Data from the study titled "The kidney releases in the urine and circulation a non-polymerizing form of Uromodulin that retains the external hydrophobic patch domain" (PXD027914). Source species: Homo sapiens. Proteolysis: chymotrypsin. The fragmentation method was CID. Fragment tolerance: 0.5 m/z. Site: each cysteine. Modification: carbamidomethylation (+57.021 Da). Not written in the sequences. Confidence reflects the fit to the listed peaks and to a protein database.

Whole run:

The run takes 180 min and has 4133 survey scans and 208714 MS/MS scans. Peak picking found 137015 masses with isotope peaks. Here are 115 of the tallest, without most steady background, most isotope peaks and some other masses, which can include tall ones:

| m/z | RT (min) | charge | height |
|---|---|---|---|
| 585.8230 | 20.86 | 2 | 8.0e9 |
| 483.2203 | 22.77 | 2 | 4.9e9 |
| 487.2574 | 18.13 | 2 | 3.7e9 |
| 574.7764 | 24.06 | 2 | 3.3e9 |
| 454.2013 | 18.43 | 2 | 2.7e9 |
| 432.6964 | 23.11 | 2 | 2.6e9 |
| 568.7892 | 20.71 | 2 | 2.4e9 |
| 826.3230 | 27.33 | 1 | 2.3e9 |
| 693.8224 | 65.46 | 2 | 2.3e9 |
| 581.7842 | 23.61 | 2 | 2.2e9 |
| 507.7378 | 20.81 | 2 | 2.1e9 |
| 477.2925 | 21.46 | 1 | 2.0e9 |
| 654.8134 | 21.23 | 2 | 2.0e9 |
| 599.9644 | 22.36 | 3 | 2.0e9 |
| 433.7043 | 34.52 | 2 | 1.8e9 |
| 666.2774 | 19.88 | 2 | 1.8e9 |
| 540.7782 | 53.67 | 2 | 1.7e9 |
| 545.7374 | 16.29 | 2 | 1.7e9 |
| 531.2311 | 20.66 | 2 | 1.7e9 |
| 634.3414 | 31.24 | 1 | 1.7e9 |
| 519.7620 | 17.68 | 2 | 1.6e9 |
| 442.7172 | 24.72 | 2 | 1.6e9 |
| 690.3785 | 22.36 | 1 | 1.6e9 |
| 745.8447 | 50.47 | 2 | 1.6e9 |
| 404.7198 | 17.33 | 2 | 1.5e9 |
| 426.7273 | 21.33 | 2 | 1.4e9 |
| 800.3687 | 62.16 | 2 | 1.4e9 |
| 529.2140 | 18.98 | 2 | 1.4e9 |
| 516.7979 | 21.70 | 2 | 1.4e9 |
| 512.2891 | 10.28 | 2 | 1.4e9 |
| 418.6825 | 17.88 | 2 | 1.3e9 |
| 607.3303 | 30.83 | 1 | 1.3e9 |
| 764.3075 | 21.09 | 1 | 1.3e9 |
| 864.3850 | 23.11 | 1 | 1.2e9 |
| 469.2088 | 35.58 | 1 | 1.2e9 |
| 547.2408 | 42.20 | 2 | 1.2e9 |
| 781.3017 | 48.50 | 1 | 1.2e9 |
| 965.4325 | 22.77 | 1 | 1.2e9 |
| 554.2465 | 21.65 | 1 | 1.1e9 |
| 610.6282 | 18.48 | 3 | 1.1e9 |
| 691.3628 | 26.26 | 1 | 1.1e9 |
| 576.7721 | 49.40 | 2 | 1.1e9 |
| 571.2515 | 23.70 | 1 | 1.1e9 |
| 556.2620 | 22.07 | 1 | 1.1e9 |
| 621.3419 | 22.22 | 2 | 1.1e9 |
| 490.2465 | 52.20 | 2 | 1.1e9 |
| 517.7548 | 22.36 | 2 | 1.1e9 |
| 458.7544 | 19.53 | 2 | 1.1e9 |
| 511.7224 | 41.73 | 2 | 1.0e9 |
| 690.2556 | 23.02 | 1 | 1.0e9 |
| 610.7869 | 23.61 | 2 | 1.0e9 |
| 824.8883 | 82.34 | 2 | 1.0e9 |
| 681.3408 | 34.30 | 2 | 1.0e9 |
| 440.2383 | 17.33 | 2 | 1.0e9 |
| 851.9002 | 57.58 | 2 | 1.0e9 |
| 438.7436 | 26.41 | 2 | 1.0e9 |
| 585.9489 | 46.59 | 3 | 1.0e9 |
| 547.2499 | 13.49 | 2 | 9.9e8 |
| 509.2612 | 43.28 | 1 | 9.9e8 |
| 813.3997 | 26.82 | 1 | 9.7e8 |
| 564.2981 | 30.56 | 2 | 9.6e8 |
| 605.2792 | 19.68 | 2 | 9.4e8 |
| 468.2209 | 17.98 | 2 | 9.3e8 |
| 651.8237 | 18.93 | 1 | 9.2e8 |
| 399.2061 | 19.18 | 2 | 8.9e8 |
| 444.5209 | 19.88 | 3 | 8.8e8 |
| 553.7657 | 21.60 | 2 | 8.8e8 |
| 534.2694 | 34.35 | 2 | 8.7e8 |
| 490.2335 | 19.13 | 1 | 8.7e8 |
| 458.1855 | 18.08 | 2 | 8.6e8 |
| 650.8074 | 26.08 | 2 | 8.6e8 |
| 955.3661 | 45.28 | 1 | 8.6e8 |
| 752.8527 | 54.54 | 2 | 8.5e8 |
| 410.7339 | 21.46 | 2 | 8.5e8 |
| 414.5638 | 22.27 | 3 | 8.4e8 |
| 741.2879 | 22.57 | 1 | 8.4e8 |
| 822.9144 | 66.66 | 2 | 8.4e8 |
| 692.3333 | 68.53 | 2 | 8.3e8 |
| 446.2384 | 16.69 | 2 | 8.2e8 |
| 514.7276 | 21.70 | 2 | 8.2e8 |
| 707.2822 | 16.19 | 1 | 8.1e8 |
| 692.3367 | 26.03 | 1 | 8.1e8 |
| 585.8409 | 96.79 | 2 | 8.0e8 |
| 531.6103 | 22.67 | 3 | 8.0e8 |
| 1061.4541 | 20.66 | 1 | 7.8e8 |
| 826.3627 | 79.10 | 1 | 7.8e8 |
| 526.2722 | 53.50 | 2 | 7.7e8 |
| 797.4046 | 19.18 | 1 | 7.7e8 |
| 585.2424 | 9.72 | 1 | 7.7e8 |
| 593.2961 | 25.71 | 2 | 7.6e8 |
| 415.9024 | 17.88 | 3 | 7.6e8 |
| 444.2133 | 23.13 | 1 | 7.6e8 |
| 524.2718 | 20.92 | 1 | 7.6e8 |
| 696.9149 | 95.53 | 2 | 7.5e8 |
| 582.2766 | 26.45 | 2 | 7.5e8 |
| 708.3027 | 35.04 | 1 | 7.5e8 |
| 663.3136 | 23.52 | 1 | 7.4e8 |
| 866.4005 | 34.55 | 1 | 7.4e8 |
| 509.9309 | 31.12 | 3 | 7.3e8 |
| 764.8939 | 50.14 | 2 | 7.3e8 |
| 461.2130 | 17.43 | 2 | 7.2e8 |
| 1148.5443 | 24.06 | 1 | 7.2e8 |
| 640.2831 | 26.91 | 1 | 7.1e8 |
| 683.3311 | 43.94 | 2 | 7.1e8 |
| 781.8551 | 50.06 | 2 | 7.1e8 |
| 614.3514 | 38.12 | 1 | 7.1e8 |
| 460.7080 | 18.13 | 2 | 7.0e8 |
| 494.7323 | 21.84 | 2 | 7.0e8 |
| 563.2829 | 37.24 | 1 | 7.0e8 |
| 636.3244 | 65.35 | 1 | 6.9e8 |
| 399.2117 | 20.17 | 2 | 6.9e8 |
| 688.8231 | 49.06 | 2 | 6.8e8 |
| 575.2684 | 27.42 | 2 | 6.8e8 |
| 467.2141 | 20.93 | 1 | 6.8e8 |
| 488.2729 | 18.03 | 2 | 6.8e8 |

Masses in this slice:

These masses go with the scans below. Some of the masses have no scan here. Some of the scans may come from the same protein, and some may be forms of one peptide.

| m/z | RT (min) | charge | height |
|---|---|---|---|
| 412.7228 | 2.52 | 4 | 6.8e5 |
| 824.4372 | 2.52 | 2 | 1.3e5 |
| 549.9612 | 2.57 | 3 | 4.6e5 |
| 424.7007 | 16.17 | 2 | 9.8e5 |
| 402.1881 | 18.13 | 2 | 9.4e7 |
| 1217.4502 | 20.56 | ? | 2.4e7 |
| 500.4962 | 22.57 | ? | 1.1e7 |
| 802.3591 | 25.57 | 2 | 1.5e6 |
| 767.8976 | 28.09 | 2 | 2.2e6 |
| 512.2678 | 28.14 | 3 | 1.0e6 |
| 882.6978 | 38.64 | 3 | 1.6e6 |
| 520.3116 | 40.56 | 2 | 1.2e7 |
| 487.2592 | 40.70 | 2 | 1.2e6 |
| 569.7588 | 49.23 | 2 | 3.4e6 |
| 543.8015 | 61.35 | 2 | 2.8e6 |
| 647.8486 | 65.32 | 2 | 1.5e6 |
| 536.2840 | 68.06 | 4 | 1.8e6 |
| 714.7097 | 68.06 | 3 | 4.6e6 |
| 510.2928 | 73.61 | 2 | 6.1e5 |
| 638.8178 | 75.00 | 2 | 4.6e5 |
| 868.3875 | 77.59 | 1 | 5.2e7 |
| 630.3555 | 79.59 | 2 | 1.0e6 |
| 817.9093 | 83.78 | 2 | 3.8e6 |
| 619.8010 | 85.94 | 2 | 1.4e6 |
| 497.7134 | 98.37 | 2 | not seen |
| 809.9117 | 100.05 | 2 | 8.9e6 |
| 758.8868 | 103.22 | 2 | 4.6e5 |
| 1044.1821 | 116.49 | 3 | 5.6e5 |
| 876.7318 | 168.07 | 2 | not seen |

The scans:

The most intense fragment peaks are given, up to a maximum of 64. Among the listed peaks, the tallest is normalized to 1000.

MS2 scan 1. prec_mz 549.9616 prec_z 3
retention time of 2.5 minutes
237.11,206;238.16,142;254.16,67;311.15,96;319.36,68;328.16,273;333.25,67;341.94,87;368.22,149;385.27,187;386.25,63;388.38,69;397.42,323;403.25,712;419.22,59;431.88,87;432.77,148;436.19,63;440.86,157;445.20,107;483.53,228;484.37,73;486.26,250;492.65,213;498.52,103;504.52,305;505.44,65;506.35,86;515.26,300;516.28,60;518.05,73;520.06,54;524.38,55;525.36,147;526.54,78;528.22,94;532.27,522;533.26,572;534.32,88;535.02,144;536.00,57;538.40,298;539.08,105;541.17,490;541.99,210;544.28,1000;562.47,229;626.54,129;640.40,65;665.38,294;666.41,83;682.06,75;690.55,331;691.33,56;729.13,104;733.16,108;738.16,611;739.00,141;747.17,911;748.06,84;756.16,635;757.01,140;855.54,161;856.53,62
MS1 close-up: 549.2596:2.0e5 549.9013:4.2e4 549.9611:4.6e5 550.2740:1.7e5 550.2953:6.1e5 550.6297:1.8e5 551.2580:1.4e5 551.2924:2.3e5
Matched peaks:
* 525.36 = y4
* 640.40 = y5 +D
* 855.54 = y7 +SQ
* 403.25 = y10^3+ +SHQ
* 328.16 = b4
* 665.38 = b7 +ISH
* 333.25 = b7^2+
* 440.86 = b9^2+ +QS
* 562.47 = b11^2+ +QD
* 626.54 = b12^2+ +K
* 690.55 = b13^2+ +K
* 747.17 = b14^2+ +I
* 419.22 = y7-H2O^2+
* 311.15 = b4-NH3
* 388.38 = b8-H2O^2+
* 431.88 = b9-H2O^2+
* 397.42 = b8^2+ or y3
* 544.28 = p-H2O^3+
* 666.41 = b7 isotope
* 856.53 = y7 isotope
Candidates, best first:
#1 GGGRISHQSQDKKIH (0.99)
From: 14 kDa phosphohistidine phosphatase (PHPT1, Q9NRX4)

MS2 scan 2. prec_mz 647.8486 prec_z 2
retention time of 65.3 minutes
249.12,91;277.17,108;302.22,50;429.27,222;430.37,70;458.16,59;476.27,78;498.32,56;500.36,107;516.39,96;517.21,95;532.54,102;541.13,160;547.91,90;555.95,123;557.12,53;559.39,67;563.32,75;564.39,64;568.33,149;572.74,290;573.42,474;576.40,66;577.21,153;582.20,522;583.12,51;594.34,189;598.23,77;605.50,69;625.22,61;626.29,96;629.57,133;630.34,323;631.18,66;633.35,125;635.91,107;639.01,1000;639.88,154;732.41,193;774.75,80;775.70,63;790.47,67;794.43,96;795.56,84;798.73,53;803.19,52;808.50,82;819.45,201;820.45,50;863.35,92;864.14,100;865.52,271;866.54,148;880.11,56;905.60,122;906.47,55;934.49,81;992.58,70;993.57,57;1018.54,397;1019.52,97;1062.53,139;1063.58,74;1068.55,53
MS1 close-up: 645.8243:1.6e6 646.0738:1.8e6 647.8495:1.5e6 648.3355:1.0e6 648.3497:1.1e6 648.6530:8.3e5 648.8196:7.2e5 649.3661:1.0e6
Matched peaks:
* 476.27 = y4
* 563.32 = y5 +S
* 790.47 = y7 +KV
* 1018.54 = y9 +LD
* 277.17 = b2 +IY
* 633.35 = b5 +LDK
* 732.41 = b6 +V
* 819.45 = b7 +S
* 934.49 = b8 +N[+0.9840]
* 1062.53 = b9 +Q
* 458.16 = y4-H2O
* 573.42 = b10-H2O^2+
* 249.12 = a2
* 582.20 = b10^2+ or y10-H2O^2+
* 639.01 = p-H2O^2+
* 820.45 = b7 isotope
* 1019.52 = y9 isotope
* 1063.58 = b9 isotope
Candidates, best first:
#1 IYLDKVSN[+0.9840]QTL (0.95)
From: Alpha-2-macroglobulin (A2M, P01023)

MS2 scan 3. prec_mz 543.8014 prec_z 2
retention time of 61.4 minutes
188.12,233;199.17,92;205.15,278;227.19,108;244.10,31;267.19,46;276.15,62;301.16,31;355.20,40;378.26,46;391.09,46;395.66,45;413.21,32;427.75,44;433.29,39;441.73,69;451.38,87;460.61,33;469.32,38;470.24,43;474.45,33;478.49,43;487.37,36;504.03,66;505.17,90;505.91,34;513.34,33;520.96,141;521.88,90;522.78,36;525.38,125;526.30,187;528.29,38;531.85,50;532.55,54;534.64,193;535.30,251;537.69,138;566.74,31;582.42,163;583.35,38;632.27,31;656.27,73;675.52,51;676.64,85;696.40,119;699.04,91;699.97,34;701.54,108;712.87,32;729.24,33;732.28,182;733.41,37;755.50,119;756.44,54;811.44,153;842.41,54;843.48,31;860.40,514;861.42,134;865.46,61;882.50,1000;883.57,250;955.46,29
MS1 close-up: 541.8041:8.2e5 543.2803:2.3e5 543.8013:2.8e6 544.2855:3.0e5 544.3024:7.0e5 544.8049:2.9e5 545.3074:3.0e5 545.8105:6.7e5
Matched peaks:
* 205.15 = y1 +W
* 276.15 = y2 +A
* 391.09 = y3 +D
* 505.17 = y4 +N
* 732.28 = y6 +NI
* 860.40 = y7 +K
* 227.19 = b2 +LL
* 355.20 = b3 +K
* 469.32 = b4 +N
* 582.42 = b5 +I
* 696.40 = b6 +N
* 811.44 = b7 +D
* 882.50 = b8 +A
* 842.41 = y7-H2O
* 955.46 = y8-H2O
* 451.38 = b4-H2O
* 865.46 = b8-NH3
* 199.17 = a2
* 534.64 = p-H2O^2+
* 583.35 = b5 isotope
* 733.41 = y6 isotope
* 861.42 = y7 isotope
* 883.57 = b8 isotope
Candidates, best first:
#1 LLKNINDAW (0.99)
From: Nuclear transport factor 2 (NUTF2, P61970)

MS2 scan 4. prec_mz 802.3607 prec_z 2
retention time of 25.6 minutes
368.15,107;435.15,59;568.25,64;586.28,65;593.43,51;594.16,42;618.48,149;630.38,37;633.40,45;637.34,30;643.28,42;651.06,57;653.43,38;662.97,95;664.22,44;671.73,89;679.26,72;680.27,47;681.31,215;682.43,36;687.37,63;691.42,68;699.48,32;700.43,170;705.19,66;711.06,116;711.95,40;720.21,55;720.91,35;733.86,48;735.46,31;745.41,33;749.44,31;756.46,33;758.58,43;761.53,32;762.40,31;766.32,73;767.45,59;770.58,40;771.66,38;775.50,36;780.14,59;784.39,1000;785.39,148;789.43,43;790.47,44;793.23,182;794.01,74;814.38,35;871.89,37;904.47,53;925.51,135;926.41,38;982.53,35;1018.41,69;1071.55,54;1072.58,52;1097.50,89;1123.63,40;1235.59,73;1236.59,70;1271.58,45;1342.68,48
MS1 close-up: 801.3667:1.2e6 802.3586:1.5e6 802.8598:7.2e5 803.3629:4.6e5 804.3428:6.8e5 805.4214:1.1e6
Matched peaks:
* 679.26 = y7
* 904.47 = y9 +PQ
* 1018.41 = y11 +GG
* 586.28 = b6
* 643.28 = b7 +G
* 700.43 = b8 +G
* 925.51 = b10 +PQ
* 982.53 = b11 +G
* 1097.50 = b12 +N[+0.9840]
* 1271.58 = b14 +SS
* 1342.68 = b15 +A
* 671.73 = b15^2+
* 568.25 = b6-H2O
* 662.97 = b15-H2O^2+
* 793.23 = p-H2O^2+
* 926.41 = b10 isotope
Candidates, best first:
#1 VRGSGEGGPQGN[+0.9840]SSAGW (0.98)
From: G-protein coupled receptor family C group 5 member C (GPRC5C, Q9NQ84)

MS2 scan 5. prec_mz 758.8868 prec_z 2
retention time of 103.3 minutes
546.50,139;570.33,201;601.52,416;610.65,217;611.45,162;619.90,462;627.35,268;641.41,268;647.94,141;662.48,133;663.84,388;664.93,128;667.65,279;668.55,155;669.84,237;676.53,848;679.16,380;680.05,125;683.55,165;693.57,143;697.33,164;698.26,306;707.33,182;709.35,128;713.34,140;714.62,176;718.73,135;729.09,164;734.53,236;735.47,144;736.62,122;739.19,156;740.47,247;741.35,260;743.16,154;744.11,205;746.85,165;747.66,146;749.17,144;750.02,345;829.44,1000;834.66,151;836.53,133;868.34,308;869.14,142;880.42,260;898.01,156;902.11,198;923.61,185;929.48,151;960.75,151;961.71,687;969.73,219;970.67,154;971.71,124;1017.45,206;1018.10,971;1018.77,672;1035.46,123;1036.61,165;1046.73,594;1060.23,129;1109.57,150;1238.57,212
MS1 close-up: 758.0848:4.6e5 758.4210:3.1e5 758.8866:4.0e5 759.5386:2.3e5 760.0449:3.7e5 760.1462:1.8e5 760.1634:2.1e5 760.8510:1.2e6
Matched peaks:
* 707.33 = y6
* 709.35 = b5
* 923.61 = b7 +TL
* 1238.57 = b10 +DSI
* 619.90 = b10^2+
* 676.53 = b11^2+ +L
* 750.02 = p-H2O^2+
Candidates, best first:
#1 PREYYTLDSILF (0.35)
#2 other (0.65)

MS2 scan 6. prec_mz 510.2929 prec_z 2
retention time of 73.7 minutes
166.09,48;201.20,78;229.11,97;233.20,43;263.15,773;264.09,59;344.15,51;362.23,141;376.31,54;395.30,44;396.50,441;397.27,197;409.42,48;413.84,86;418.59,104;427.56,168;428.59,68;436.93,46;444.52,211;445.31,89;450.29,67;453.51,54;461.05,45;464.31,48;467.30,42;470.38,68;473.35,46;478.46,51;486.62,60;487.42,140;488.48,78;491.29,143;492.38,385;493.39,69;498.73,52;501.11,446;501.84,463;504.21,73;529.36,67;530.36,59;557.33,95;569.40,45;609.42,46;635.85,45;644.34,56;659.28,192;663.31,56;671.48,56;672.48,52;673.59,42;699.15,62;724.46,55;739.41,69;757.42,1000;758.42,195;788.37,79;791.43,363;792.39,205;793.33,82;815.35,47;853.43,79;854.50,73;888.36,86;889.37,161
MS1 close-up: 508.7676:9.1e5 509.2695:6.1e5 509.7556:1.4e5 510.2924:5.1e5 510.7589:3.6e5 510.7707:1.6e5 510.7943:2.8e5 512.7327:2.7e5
Matched peaks:
* 166.09 = y1 +F
* 263.15 = y2 +P
* 376.31 = y3 +L
* 663.31 = y6 +LSS
* 791.43 = y7 +K
* 396.50 = y7^2+
* 229.11 = b2 +VE
* 470.38 = b4 +KL
* 557.33 = b5 +S
* 644.34 = b6 +S
* 757.42 = b7 +L
* 854.50 = b8 +P
* 739.41 = b7-H2O
* 201.20 = a2
* 529.36 = a5
* 501.11 = p-H2O^2+
* 758.42 = b7 isotope
* 792.39 = y7 isotope
Candidates, best first:
#1 VEKLSSLPF (0.99)
From: Nuclear transport factor 2 (NUTF2, P61970)

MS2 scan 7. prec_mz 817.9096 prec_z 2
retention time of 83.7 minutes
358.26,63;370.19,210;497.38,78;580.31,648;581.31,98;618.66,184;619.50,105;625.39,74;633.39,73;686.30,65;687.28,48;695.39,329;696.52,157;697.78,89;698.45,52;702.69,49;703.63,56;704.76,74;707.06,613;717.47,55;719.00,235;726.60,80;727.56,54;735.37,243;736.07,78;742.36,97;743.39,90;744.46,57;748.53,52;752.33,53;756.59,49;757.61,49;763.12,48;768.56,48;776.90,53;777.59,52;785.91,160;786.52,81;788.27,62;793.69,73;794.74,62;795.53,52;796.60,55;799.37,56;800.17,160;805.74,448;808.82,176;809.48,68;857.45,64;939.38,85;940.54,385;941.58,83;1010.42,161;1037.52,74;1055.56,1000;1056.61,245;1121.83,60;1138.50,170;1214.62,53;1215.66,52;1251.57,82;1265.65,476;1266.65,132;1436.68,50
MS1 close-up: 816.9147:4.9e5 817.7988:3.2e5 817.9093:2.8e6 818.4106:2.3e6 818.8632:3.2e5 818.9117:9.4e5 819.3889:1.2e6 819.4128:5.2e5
Matched peaks:
* 370.19 = y3 +M[+15.9949]GF
* 580.31 = y5 +PI
* 695.39 = y6 +D
* 939.38 = y8 +DE
* 1010.42 = y9 +A
* 1138.50 = y10 +K
* 1251.57 = y11 +L
* 1436.68 = y13 +GQ
* 719.00 = y13^2+
* 768.56 = y14^2+ +V
* 497.38 = b5
* 625.39 = b6 +K
* 940.54 = b9 +ADE
* 1055.56 = b10 +D
* 1265.65 = b12 +PI
* 707.06 = b13^2+ +M[+15.9949]
* 735.37 = b14^2+ +G
* 1037.52 = b10-H2O
* 808.82 = p-H2O^2+
* 581.31 = y5 isotope
* 941.58 = b9 isotope
* 1056.61 = b10 isotope
* 1266.65 = b12 isotope
Candidates, best first:
#1 VVGQLKADEDPIM[+15.9949]GF (0.99)
From: Nuclear transport factor 2 (NUTF2, P61970)

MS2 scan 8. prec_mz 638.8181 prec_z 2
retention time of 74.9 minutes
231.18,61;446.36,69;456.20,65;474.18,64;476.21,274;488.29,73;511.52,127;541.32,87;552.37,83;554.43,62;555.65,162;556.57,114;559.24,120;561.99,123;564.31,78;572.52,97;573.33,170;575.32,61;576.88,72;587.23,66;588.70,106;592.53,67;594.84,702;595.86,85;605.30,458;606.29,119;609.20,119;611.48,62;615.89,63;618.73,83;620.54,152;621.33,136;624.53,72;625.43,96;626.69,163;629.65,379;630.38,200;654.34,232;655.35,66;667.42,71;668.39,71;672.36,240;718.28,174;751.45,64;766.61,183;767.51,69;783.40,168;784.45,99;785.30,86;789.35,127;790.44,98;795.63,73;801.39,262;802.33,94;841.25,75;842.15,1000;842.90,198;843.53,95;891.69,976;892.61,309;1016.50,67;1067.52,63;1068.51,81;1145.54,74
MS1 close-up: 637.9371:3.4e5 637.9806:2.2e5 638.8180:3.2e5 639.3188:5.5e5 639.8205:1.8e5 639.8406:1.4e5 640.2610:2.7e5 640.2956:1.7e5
Matched peaks:
* 476.21 = y4
* 605.30 = y5 +E
* 718.28 = y6 +L
* 789.35 = y7 +A
* 488.29 = b5
* 559.24 = b6 +A
* 672.36 = b7 +L
* 801.39 = b8 +E
* 1016.50 = b10 +SQ
* 1145.54 = b11 +E
* 587.23 = y5-H2O
* 541.32 = b6-H2O
* 654.34 = b7-H2O
* 783.40 = b8-H2O
* 629.65 = p-H2O^2+
* 606.29 = y5 isotope
* 784.45 = b8-H2O isotope
* 802.33 = b8 isotope
Candidates, best first:
#1 TVSAEALESQEL (0.99)
From: Alpha-2-macroglobulin (A2M, P01023)

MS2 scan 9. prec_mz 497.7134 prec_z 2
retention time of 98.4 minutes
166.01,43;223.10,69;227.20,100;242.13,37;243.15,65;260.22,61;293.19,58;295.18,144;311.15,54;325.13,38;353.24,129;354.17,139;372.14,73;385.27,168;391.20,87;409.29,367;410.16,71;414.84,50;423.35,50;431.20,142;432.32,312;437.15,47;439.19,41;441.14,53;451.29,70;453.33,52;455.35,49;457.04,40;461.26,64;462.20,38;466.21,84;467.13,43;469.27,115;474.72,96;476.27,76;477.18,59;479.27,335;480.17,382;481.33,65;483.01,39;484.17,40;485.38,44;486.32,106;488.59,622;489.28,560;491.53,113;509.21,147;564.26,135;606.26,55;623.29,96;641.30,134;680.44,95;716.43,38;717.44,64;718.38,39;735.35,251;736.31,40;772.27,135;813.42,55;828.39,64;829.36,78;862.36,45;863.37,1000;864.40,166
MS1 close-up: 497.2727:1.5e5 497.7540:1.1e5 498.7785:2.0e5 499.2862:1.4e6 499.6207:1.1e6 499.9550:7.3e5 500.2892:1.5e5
Matched peaks:
* 166.01 = y1 +F
* 223.10 = y2 +G
* 354.17 = y3 +M
* 564.26 = y5 +PI
* 431.20 = b4
* 641.30 = b6 +PI
* 772.27 = b7 +M
* 829.36 = b8 +G
* 623.29 = b6-H2O
* 488.59 = p-H2O^2+
Candidates, best first:
#1 ADEDPIMGF (0.99)
From: Nuclear transport factor 2 (NUTF2, P61970)

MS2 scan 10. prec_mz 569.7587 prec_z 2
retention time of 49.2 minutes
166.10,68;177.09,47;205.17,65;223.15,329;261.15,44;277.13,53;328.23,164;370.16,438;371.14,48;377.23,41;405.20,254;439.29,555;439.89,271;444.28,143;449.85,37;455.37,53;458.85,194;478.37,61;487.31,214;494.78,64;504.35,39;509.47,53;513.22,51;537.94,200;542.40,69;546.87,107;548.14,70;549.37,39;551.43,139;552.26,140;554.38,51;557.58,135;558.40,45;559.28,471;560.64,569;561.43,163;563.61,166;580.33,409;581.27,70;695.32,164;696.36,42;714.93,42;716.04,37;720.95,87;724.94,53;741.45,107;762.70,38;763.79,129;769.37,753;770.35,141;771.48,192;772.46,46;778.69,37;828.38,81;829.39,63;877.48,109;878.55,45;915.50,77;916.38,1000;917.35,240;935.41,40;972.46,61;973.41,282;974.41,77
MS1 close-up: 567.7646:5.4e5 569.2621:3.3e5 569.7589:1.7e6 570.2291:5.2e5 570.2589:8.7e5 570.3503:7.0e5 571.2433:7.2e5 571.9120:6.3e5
Relative to scan 7, the neutral mass is about 496.30 Da lighter. Shared peaks include that scan's y3, y5 and y6. Shifted by that mass, divided by the ion's charge: that scan's b9 to 444.28 (b4 here), b10 to 559.28 (b5 here), b12 to 769.37 (b7 here), b13^2+ to 458.85 (b8^2+ here), b14^2+ to 487.31 (b9^2+ here).
Matched peaks:
* 166.10 = y1 +F
* 223.15 = y2 +G
* 370.16 = y3 +M[+15.9949]
* 580.33 = y5 +PI
* 695.32 = y6 +D
* 444.28 = b4
* 559.28 = b5 +D
* 769.37 = b7 +PI
* 916.38 = b8 +M[+15.9949]
* 458.85 = b8^2+
* 973.41 = b9 +G
* 487.31 = b9^2+
* 205.17 = y2-H2O
* 560.64 = p-H2O^2+
* 371.14 = y3 isotope
* 581.27 = y5 isotope
* 696.36 = y6 isotope
* 770.35 = b7 isotope
* 917.35 = b8 isotope
* 974.41 = b9 isotope
Candidates, best first:
#1 KADEDPIM[+15.9949]GF (0.99)
From: Nuclear transport factor 2 (NUTF2, P61970)

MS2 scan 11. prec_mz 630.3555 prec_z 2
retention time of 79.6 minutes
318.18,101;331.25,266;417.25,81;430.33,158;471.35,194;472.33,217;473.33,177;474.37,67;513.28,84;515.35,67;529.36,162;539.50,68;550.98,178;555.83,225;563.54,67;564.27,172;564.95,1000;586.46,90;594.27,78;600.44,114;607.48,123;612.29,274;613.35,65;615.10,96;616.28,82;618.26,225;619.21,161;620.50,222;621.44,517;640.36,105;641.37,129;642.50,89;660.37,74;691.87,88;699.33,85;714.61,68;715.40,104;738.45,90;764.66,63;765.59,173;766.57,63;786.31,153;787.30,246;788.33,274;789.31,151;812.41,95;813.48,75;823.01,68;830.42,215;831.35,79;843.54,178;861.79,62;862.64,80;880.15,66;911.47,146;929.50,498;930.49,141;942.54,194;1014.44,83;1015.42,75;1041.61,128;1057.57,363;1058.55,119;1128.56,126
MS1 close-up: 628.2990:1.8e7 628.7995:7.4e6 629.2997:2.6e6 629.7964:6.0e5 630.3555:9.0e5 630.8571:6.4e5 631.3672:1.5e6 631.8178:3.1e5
Matched peaks:
* 331.25 = y3 +KAL
* 430.33 = y4 +V
* 600.44 = y6 +GI
* 715.40 = y7 +D
* 843.54 = y8 +Q
* 942.54 = y9 +V
* 1041.61 = y10 +V
* 318.18 = b3 +SMV
* 417.25 = b4 +V
* 660.37 = b6 +QD
* 830.42 = b8 +GI
* 929.50 = b9 +V
* 1057.57 = b10 +K
* 1128.56 = b11 +A
* 564.95 = b11^2+
* 699.33 = b7-H2O
* 812.41 = b8-H2O
* 911.47 = b9-H2O
* 621.44 = p-H2O^2+
* 831.35 = b8 isotope
* 930.49 = b9 isotope
* 1058.55 = b10 isotope
Candidates, best first:
#1 SMVVQDGIVKAL (0.99)
From: Peroxiredoxin-5, mitochondrial (PRDX5, P30044)

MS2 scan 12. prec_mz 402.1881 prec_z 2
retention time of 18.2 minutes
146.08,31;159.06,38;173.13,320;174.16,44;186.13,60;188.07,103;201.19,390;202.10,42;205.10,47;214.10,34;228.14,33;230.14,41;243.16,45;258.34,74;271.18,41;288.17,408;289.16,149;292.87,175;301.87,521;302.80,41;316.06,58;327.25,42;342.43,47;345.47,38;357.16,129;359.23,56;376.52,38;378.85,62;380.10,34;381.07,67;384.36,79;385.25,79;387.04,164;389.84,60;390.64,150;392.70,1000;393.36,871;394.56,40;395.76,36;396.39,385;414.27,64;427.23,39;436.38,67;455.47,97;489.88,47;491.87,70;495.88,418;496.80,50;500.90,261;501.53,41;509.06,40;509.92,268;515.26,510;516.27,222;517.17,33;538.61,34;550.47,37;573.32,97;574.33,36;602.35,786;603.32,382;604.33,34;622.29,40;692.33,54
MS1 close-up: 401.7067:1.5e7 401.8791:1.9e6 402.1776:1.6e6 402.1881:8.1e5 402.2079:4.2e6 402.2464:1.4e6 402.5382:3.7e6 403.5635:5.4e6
Matched peaks: nothing assigned
Candidates, best first: unassigned

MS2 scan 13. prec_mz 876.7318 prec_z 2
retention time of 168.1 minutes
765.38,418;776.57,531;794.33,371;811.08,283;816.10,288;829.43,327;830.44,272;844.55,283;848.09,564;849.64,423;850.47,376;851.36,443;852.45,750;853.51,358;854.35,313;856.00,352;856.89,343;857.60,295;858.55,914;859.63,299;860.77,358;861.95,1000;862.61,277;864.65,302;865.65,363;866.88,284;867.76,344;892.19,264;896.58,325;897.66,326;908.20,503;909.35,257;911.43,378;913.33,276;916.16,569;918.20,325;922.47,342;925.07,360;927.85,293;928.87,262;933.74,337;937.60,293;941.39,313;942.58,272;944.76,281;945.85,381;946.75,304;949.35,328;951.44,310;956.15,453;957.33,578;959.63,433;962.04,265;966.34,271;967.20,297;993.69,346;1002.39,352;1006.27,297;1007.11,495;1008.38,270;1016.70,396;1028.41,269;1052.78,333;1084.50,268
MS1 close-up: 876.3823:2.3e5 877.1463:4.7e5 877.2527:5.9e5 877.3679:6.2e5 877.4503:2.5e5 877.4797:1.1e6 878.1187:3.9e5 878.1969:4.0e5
Matched peaks: nothing assigned
Candidates, best first: no peptide assigned

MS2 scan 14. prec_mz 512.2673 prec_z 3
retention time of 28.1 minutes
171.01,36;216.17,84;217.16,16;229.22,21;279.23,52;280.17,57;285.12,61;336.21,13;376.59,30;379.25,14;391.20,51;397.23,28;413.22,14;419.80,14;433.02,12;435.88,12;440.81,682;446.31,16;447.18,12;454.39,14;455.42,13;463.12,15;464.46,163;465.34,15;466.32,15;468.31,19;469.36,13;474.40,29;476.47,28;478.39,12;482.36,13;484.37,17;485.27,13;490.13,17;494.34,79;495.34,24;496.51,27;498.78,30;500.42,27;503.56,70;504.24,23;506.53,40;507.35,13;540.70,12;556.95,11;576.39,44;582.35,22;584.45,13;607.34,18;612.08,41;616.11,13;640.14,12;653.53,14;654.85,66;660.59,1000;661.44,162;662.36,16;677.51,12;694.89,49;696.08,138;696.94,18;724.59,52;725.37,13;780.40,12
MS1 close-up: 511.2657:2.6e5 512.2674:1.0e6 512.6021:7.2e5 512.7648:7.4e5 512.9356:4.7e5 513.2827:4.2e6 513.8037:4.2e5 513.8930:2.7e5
Matched peaks:
* 494.34 = y4
* 576.39 = y10^2+
* 612.08 = y11^2+ +A
* 660.59 = y12^2+ +P
* 440.81 = y12^3+
* 696.08 = y13^2+ +A
* 724.59 = y14^2+ +G
* 216.17 = b3 +SGA
* 464.46 = y13^3+ or b10^2+
* 495.34 = y4 isotope
Candidates, best first:
#1 SGAPAAESKEIVRGY (0.99)
From: 14 kDa phosphohistidine phosphatase (PHPT1, Q9NRX4)

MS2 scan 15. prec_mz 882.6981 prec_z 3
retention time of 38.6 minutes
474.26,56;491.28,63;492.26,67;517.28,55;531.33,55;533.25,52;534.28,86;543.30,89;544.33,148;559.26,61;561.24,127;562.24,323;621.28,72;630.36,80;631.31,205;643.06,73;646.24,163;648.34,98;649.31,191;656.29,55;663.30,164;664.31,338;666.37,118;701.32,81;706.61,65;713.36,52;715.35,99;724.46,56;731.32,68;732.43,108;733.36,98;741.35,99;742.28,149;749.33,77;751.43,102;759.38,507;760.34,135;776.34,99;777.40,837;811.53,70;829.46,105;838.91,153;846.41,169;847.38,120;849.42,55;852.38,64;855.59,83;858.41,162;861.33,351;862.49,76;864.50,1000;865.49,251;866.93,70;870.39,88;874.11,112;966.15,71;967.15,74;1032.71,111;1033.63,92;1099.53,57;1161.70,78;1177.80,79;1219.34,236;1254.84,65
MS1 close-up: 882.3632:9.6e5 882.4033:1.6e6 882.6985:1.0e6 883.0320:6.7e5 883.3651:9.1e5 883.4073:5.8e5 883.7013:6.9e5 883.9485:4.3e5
Matched peaks:
* 649.31 = y10^2+
* 852.38 = y14^2+
* 966.15 = y16^2+ +KV
* 1161.70 = y19^2+ +IYD
* 1219.34 = y20^2+ +D
* 1254.84 = y21^2+ +A
* 715.35 = b6
* 866.93 = b15^2+
* 838.91 = b21^3+
Candidates, best first:
#1 HADIYDKVSGDM[+15.9949]QKQGCDCECL picked at isotope +1 (0.90)
From: 14 kDa phosphohistidine phosphatase (PHPT1, Q9NRX4)

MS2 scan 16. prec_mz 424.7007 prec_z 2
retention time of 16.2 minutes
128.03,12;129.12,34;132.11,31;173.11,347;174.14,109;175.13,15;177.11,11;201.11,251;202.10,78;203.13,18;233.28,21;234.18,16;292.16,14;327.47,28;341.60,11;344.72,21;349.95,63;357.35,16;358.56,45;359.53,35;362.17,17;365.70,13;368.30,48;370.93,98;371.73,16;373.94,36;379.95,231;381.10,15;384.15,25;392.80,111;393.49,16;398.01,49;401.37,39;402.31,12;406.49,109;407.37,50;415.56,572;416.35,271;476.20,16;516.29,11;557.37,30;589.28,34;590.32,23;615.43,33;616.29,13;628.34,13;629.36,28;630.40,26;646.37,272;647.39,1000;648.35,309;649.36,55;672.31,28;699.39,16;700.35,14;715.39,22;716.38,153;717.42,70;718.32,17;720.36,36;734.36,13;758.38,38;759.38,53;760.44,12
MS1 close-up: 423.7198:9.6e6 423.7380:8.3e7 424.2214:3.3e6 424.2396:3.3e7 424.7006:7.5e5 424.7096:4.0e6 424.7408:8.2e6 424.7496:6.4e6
Matched peaks: nothing assigned
Candidates, best first: unassigned

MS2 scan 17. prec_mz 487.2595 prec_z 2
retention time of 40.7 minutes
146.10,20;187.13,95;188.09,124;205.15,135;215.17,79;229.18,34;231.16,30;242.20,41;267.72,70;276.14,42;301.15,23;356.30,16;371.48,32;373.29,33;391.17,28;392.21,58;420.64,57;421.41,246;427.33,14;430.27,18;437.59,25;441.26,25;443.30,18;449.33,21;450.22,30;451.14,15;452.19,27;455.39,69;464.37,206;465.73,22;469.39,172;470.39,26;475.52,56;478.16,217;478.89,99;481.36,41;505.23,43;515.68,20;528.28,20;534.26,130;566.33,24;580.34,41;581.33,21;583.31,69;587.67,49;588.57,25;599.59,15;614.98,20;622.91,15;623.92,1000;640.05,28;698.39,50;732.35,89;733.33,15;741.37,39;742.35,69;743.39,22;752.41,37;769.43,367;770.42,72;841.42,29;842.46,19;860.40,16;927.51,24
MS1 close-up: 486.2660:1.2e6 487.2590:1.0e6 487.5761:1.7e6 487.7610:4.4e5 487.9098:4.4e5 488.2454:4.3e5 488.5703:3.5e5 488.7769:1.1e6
Relative to scan 3, this peptide measures about 113.08 Da lighter. The peaks in common include that scan's y1, y2, y3, y4 and y6. Shifted by that mass: scan 3's b3 to 242.20 (b2 here), b5 to 469.39 (b4 here), b6 to 583.31 (b5 here), b7 to 698.39 (b6 here), b8 to 769.43 (b7 here).
Matched peaks:
* 205.15 = y1 +W
* 276.14 = y2 +A
* 391.17 = y3 +D
* 505.23 = y4 +N
* 732.35 = y6 +NI
* 242.20 = b2 +LK
* 469.39 = b4 +NI
* 583.31 = b5 +N
* 698.39 = b6 +D
* 769.43 = b7 +A
* 187.13 = y1-H2O
* 188.09 = y1-NH3
* 566.33 = b5-NH3
* 752.41 = b7-NH3
* 478.16 = p-H2O^2+
* 470.39 = b4 isotope
* 733.33 = y6 isotope
* 770.42 = b7 isotope
Candidates, best first:
#1 LKNINDAW (0.99)
From: Nuclear transport factor 2 (NUTF2, P61970)

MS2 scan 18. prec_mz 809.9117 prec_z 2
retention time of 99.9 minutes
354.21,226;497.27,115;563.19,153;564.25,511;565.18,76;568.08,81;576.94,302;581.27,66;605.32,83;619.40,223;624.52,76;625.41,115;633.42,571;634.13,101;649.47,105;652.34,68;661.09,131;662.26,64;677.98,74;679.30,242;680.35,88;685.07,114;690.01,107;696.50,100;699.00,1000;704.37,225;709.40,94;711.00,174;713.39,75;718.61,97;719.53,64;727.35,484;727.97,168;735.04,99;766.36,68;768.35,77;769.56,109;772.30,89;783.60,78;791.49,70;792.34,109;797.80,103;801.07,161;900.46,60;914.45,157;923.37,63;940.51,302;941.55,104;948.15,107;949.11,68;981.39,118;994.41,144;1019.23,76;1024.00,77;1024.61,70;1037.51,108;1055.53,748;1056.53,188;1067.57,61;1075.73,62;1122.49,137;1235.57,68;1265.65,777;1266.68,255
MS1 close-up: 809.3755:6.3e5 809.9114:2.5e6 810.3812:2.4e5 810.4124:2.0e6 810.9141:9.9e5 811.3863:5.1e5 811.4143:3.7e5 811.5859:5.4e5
Compared with scan 7, this peptide measures about 16.00 Da lighter. Recurring here: scan 7's b5, b6, b9, b10 and b12. Moved by the same mass, divided by the ion's charge: that scan's b13^2+ to 699.00, b14^2+ to 727.35, y3 to 354.21, y5 to 564.25, y6 to 679.30.
Matched peaks:
* 354.21 = y3 +MGF
* 564.25 = y5 +PI
* 679.30 = y6 +D
* 923.37 = y8 +DE
* 994.41 = y9 +A
* 1122.49 = y10 +K
* 1235.57 = y11 +L
* 711.00 = y13^2+ +GQ
* 497.27 = b5
* 625.41 = b6 +K
* 696.50 = b7 +A
* 940.51 = b9 +DE
* 1055.53 = b10 +D
* 576.94 = b11^2+ +P
* 1265.65 = b12 +I
* 633.42 = b12^2+
* 699.00 = b13^2+ +M
* 727.35 = b14^2+ +G
* 1037.51 = b10-H2O
* 801.07 = p-H2O^2+
* 565.18 = y5 isotope
* 680.35 = y6 isotope
* 941.55 = b9 isotope
* 1056.53 = b10 isotope
* 1266.68 = b12 isotope
Candidates, best first:
#1 VVGQLKADEDPIMGF (0.99)
From: Nuclear transport factor 2 (NUTF2, P61970)

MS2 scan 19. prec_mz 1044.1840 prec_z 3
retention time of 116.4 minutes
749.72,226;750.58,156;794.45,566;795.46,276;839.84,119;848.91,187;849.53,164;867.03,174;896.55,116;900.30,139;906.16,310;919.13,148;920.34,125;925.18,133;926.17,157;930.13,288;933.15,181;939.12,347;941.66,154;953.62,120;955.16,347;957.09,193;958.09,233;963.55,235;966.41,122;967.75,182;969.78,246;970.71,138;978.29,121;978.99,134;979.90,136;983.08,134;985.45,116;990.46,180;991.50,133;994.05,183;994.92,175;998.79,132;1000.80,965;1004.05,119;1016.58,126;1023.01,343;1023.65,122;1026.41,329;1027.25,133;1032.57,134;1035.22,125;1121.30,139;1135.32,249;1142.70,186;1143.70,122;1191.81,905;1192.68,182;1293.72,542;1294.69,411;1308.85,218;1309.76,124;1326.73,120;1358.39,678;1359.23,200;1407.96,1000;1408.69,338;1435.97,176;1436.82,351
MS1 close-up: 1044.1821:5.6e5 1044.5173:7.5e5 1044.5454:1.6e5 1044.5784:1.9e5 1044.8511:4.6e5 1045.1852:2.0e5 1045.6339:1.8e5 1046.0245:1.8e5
Matched peaks:
* 990.46 = b9
* 848.91 = b15^2+
* 955.16 = b17^2+ +PD
* 1191.81 = b21^2+
* 1308.85 = b23^2+ +SM[+15.9949]
* 1358.39 = b24^2+ +V
* 906.16 = b24^3+
* 1407.96 = b25^2+ +V
* 939.12 = b25^3+
* 1000.80 = b27^3+ +GQ
* 991.50 = b9 isotope
Candidates, best first:
#1 [-17.0265]-QKIQHSITAQDHQPTPDSCIISM[+15.9949]VVGQL (0.90)
From: Nuclear transport factor 2 (NUTF2, P61970)

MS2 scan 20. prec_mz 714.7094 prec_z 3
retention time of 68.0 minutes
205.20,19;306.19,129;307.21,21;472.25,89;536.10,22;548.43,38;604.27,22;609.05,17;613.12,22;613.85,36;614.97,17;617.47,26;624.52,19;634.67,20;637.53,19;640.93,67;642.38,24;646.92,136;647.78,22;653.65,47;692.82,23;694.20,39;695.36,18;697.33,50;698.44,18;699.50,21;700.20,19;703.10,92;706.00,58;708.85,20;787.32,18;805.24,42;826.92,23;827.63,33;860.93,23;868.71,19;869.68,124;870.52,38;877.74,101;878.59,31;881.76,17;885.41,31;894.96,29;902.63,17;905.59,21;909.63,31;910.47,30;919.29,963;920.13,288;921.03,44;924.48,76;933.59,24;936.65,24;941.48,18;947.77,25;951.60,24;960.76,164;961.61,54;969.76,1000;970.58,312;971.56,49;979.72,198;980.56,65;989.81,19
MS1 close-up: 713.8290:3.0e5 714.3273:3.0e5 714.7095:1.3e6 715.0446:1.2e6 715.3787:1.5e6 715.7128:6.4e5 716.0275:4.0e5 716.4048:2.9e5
Matched peaks:
* 306.19 = y2 +TW
* 697.33 = y5 +YEV
* 885.41 = y14^2+
* 979.72 = y16^2+ +ST
* 472.25 = b9^2+
* 617.47 = b11^2+ +KY
* 869.68 = b15^2+
* 919.29 = b16^2+ +V
* 969.76 = b17^2+ +T
* 646.92 = b17^3+
* 960.76 = b17-H2O^2+
* 698.44 = y5 isotope
Candidates, best first:
#1 AISTEKIKAKYPDYEVTW (0.99)
From: 14 kDa phosphohistidine phosphatase (PHPT1, Q9NRX4)

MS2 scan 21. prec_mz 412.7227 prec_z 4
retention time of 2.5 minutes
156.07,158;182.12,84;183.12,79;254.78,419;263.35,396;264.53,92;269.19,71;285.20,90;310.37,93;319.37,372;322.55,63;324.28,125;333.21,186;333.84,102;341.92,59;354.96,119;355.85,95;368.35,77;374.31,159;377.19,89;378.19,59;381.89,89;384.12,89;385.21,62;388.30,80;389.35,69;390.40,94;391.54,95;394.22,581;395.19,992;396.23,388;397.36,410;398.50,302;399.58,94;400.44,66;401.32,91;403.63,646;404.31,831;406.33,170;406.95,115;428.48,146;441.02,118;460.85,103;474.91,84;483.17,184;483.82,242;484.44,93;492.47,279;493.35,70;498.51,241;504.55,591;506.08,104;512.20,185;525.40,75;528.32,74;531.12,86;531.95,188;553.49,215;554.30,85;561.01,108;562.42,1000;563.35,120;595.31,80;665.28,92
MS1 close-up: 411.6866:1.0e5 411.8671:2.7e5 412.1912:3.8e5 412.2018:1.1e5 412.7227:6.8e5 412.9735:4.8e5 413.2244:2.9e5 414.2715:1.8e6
The same neutral mass as scan 1, in a different charge state and at about the same time. Shared peaks include that scan's b7, b7^2+, b11^2+, y4 and y10^3+.
Matched peaks:
* 156.07 = y1 +H
* 269.19 = y2 +I
* 525.40 = y4 +KK
* 263.35 = y4^2+
* 428.48 = y7^2+ +SQD
* 492.47 = y8^2+ +Q
* 561.01 = y9^2+ +H
* 403.63 = y10^3+ +S
* 528.32 = b6
* 665.28 = b7 +H
* 333.21 = b7^2+
* 504.55 = b10^2+ +QSQ
* 562.42 = b11^2+ +D
* 388.30 = b8-H2O^2+
* 397.36 = y3 or b8^2+
Candidates, best first:
#1 GGGRISHQSQDKKIH (0.99)
From: 14 kDa phosphohistidine phosphatase (PHPT1, Q9NRX4)

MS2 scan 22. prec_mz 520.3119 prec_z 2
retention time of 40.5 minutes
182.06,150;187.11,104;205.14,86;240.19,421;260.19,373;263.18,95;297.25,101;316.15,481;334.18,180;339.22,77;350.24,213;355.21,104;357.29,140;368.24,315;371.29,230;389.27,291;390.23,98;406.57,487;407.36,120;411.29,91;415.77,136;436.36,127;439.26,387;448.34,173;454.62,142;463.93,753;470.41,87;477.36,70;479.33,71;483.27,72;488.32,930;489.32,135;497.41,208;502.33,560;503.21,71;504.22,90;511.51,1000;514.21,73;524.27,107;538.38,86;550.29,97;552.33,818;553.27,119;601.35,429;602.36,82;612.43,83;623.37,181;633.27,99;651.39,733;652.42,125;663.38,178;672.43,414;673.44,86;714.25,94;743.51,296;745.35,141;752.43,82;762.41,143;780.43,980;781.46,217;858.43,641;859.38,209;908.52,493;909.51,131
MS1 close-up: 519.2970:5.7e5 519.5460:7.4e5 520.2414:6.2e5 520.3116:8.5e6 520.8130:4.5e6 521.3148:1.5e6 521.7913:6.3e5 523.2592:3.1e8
Matched peaks:
* 260.19 = y2 +KL
* 389.27 = y3 +E
* 488.32 = y4 +V
* 601.35 = y5 +I
* 672.43 = y6 +A
* 743.51 = y7 +A
* 436.36 = y8^2+ +K
* 297.25 = b3 +[-17.0265]-QGK
* 368.24 = b4 +A
* 439.26 = b5 +A
* 552.33 = b6 +I
* 651.39 = b7 +V
* 780.43 = b8 +E
* 908.52 = b9 +K
* 371.29 = y3-H2O
* 350.24 = b4-H2O
* 762.41 = b8-H2O
* 411.29 = a5
* 623.37 = a7
* 752.43 = a8
* 511.51 = p-H2O^2+
* 390.23 = y3 isotope
* 489.32 = y4 isotope
* 553.27 = b6 isotope
* 602.36 = y5 isotope
* 652.42 = b7 isotope
* 673.44 = y6 isotope
* 781.46 = b8 isotope
* 909.51 = b9 isotope
Candidates, best first:
#1 [-17.0265]-QGKAAIVEKL (0.99)
From: Nuclear transport factor 2 (NUTF2, P61970)

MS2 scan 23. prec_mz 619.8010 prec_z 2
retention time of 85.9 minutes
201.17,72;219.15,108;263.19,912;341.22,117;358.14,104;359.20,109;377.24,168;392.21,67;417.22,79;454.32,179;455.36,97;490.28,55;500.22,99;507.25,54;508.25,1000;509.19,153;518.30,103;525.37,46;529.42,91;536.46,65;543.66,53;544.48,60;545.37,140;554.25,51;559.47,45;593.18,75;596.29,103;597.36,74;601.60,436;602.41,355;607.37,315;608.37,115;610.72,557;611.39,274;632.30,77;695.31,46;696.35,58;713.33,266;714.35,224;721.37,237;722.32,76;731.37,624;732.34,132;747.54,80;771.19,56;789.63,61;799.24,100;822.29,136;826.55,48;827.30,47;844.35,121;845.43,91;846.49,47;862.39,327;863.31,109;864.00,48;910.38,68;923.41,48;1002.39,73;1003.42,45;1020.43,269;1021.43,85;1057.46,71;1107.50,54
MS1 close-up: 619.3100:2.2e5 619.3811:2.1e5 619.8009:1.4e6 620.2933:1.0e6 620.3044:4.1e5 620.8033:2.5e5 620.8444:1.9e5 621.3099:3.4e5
Matched peaks:
* 219.15 = y2 +SL
* 377.24 = y4 +GT
* 508.25 = y5 +M
* 607.37 = y6 +V
* 721.37 = y7 +N
* 822.29 = y8 +T
* 923.41 = y9 +T
* 417.22 = b4
* 518.30 = b5 +T
* 632.30 = b6 +N
* 731.37 = b7 +V
* 862.39 = b8 +M
* 1020.43 = b10 +GT
* 1107.50 = b11 +S
* 359.20 = y4-H2O
* 500.22 = b5-H2O
* 713.33 = b7-H2O
* 844.35 = b8-H2O
* 1002.39 = b10-H2O
* 610.72 = p-H2O^2+
* 509.19 = y5 isotope
* 608.37 = y6 isotope
* 722.32 = y7 isotope
* 732.34 = b7 isotope
* 863.31 = b8 isotope
Candidates, best first:
#1 SIN[+0.9840]TTNVMGTSL (0.95)
From: Alpha-2-macroglobulin (A2M, P01023)

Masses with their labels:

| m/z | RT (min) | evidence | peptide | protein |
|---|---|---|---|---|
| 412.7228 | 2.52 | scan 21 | GGGRISHQSQDKKIH | PHPT1 |
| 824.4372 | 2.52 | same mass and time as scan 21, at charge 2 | GGGRISHQSQDKKIH | PHPT1 |
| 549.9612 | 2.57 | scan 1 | GGGRISHQSQDKKIH | PHPT1 |
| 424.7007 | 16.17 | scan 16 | not assigned | - |
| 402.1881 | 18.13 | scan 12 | not assigned | - |
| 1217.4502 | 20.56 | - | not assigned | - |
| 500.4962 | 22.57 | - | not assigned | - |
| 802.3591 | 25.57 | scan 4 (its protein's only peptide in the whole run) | VRGSGEGGPQGN[+0.9840]SSAGW | GPRC5C (rests on one peptide) |
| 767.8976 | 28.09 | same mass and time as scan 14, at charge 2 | SGAPAAESKEIVRGY | PHPT1 |
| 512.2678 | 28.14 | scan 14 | SGAPAAESKEIVRGY | PHPT1 |
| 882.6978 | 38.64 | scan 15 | HADIYDKVSGDM[+15.9949]QKQGCDCECL picked at isotope +1 | PHPT1 |
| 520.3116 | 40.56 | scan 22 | [-17.0265]-QGKAAIVEKL | NUTF2 |
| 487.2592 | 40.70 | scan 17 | LKNINDAW | NUTF2 |
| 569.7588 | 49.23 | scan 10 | KADEDPIM[+15.9949]GF | NUTF2 |
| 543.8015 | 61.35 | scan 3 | LLKNINDAW | NUTF2 |
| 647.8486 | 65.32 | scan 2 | IYLDKVSN[+0.9840]QTL | A2M |
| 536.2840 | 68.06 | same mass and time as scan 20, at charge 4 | AISTEKIKAKYPDYEVTW | PHPT1 |
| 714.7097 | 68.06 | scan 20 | AISTEKIKAKYPDYEVTW | PHPT1 |
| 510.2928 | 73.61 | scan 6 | VEKLSSLPF | NUTF2 |
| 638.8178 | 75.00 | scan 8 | TVSAEALESQEL | A2M |
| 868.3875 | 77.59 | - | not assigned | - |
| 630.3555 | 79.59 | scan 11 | SMVVQDGIVKAL | PRDX5 |
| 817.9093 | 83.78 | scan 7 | VVGQLKADEDPIM[+15.9949]GF | NUTF2 |
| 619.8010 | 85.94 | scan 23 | SIN[+0.9840]TTNVMGTSL | A2M |
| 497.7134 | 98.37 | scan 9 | ADEDPIMGF | NUTF2 |
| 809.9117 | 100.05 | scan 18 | VVGQLKADEDPIMGF | NUTF2 |
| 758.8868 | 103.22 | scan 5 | PREYYTLDSILF (only a guess) | - |
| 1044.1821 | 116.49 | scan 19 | [-17.0265]-QKIQHSITAQDHQPTPDSCIISM[+15.9949]VVGQL | NUTF2 |
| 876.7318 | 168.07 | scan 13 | not assigned | - |

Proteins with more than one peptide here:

- Scans 1, 14, 15, 20 and 21: 4 peptides of 14 kDa phosphohistidine phosphatase (PHPT1, Q9NRX4). These scans cover residues 33-47, 53-89 and 103-120 of its 125 residues.
- Scans 2, 8 and 23: 3 peptides of Alpha-2-macroglobulin (A2M, P01023). These scans cover residues 408-419, 871-882 and 1417-1427 of its 1474 residues.
- Scans 3, 6, 7, 9, 10, 17, 18, 19 and 22: 8 peptides of Nuclear transport factor 2 (NUTF2, P61970). These scans cover residues 47-99 and 104-112 of its 127 residues.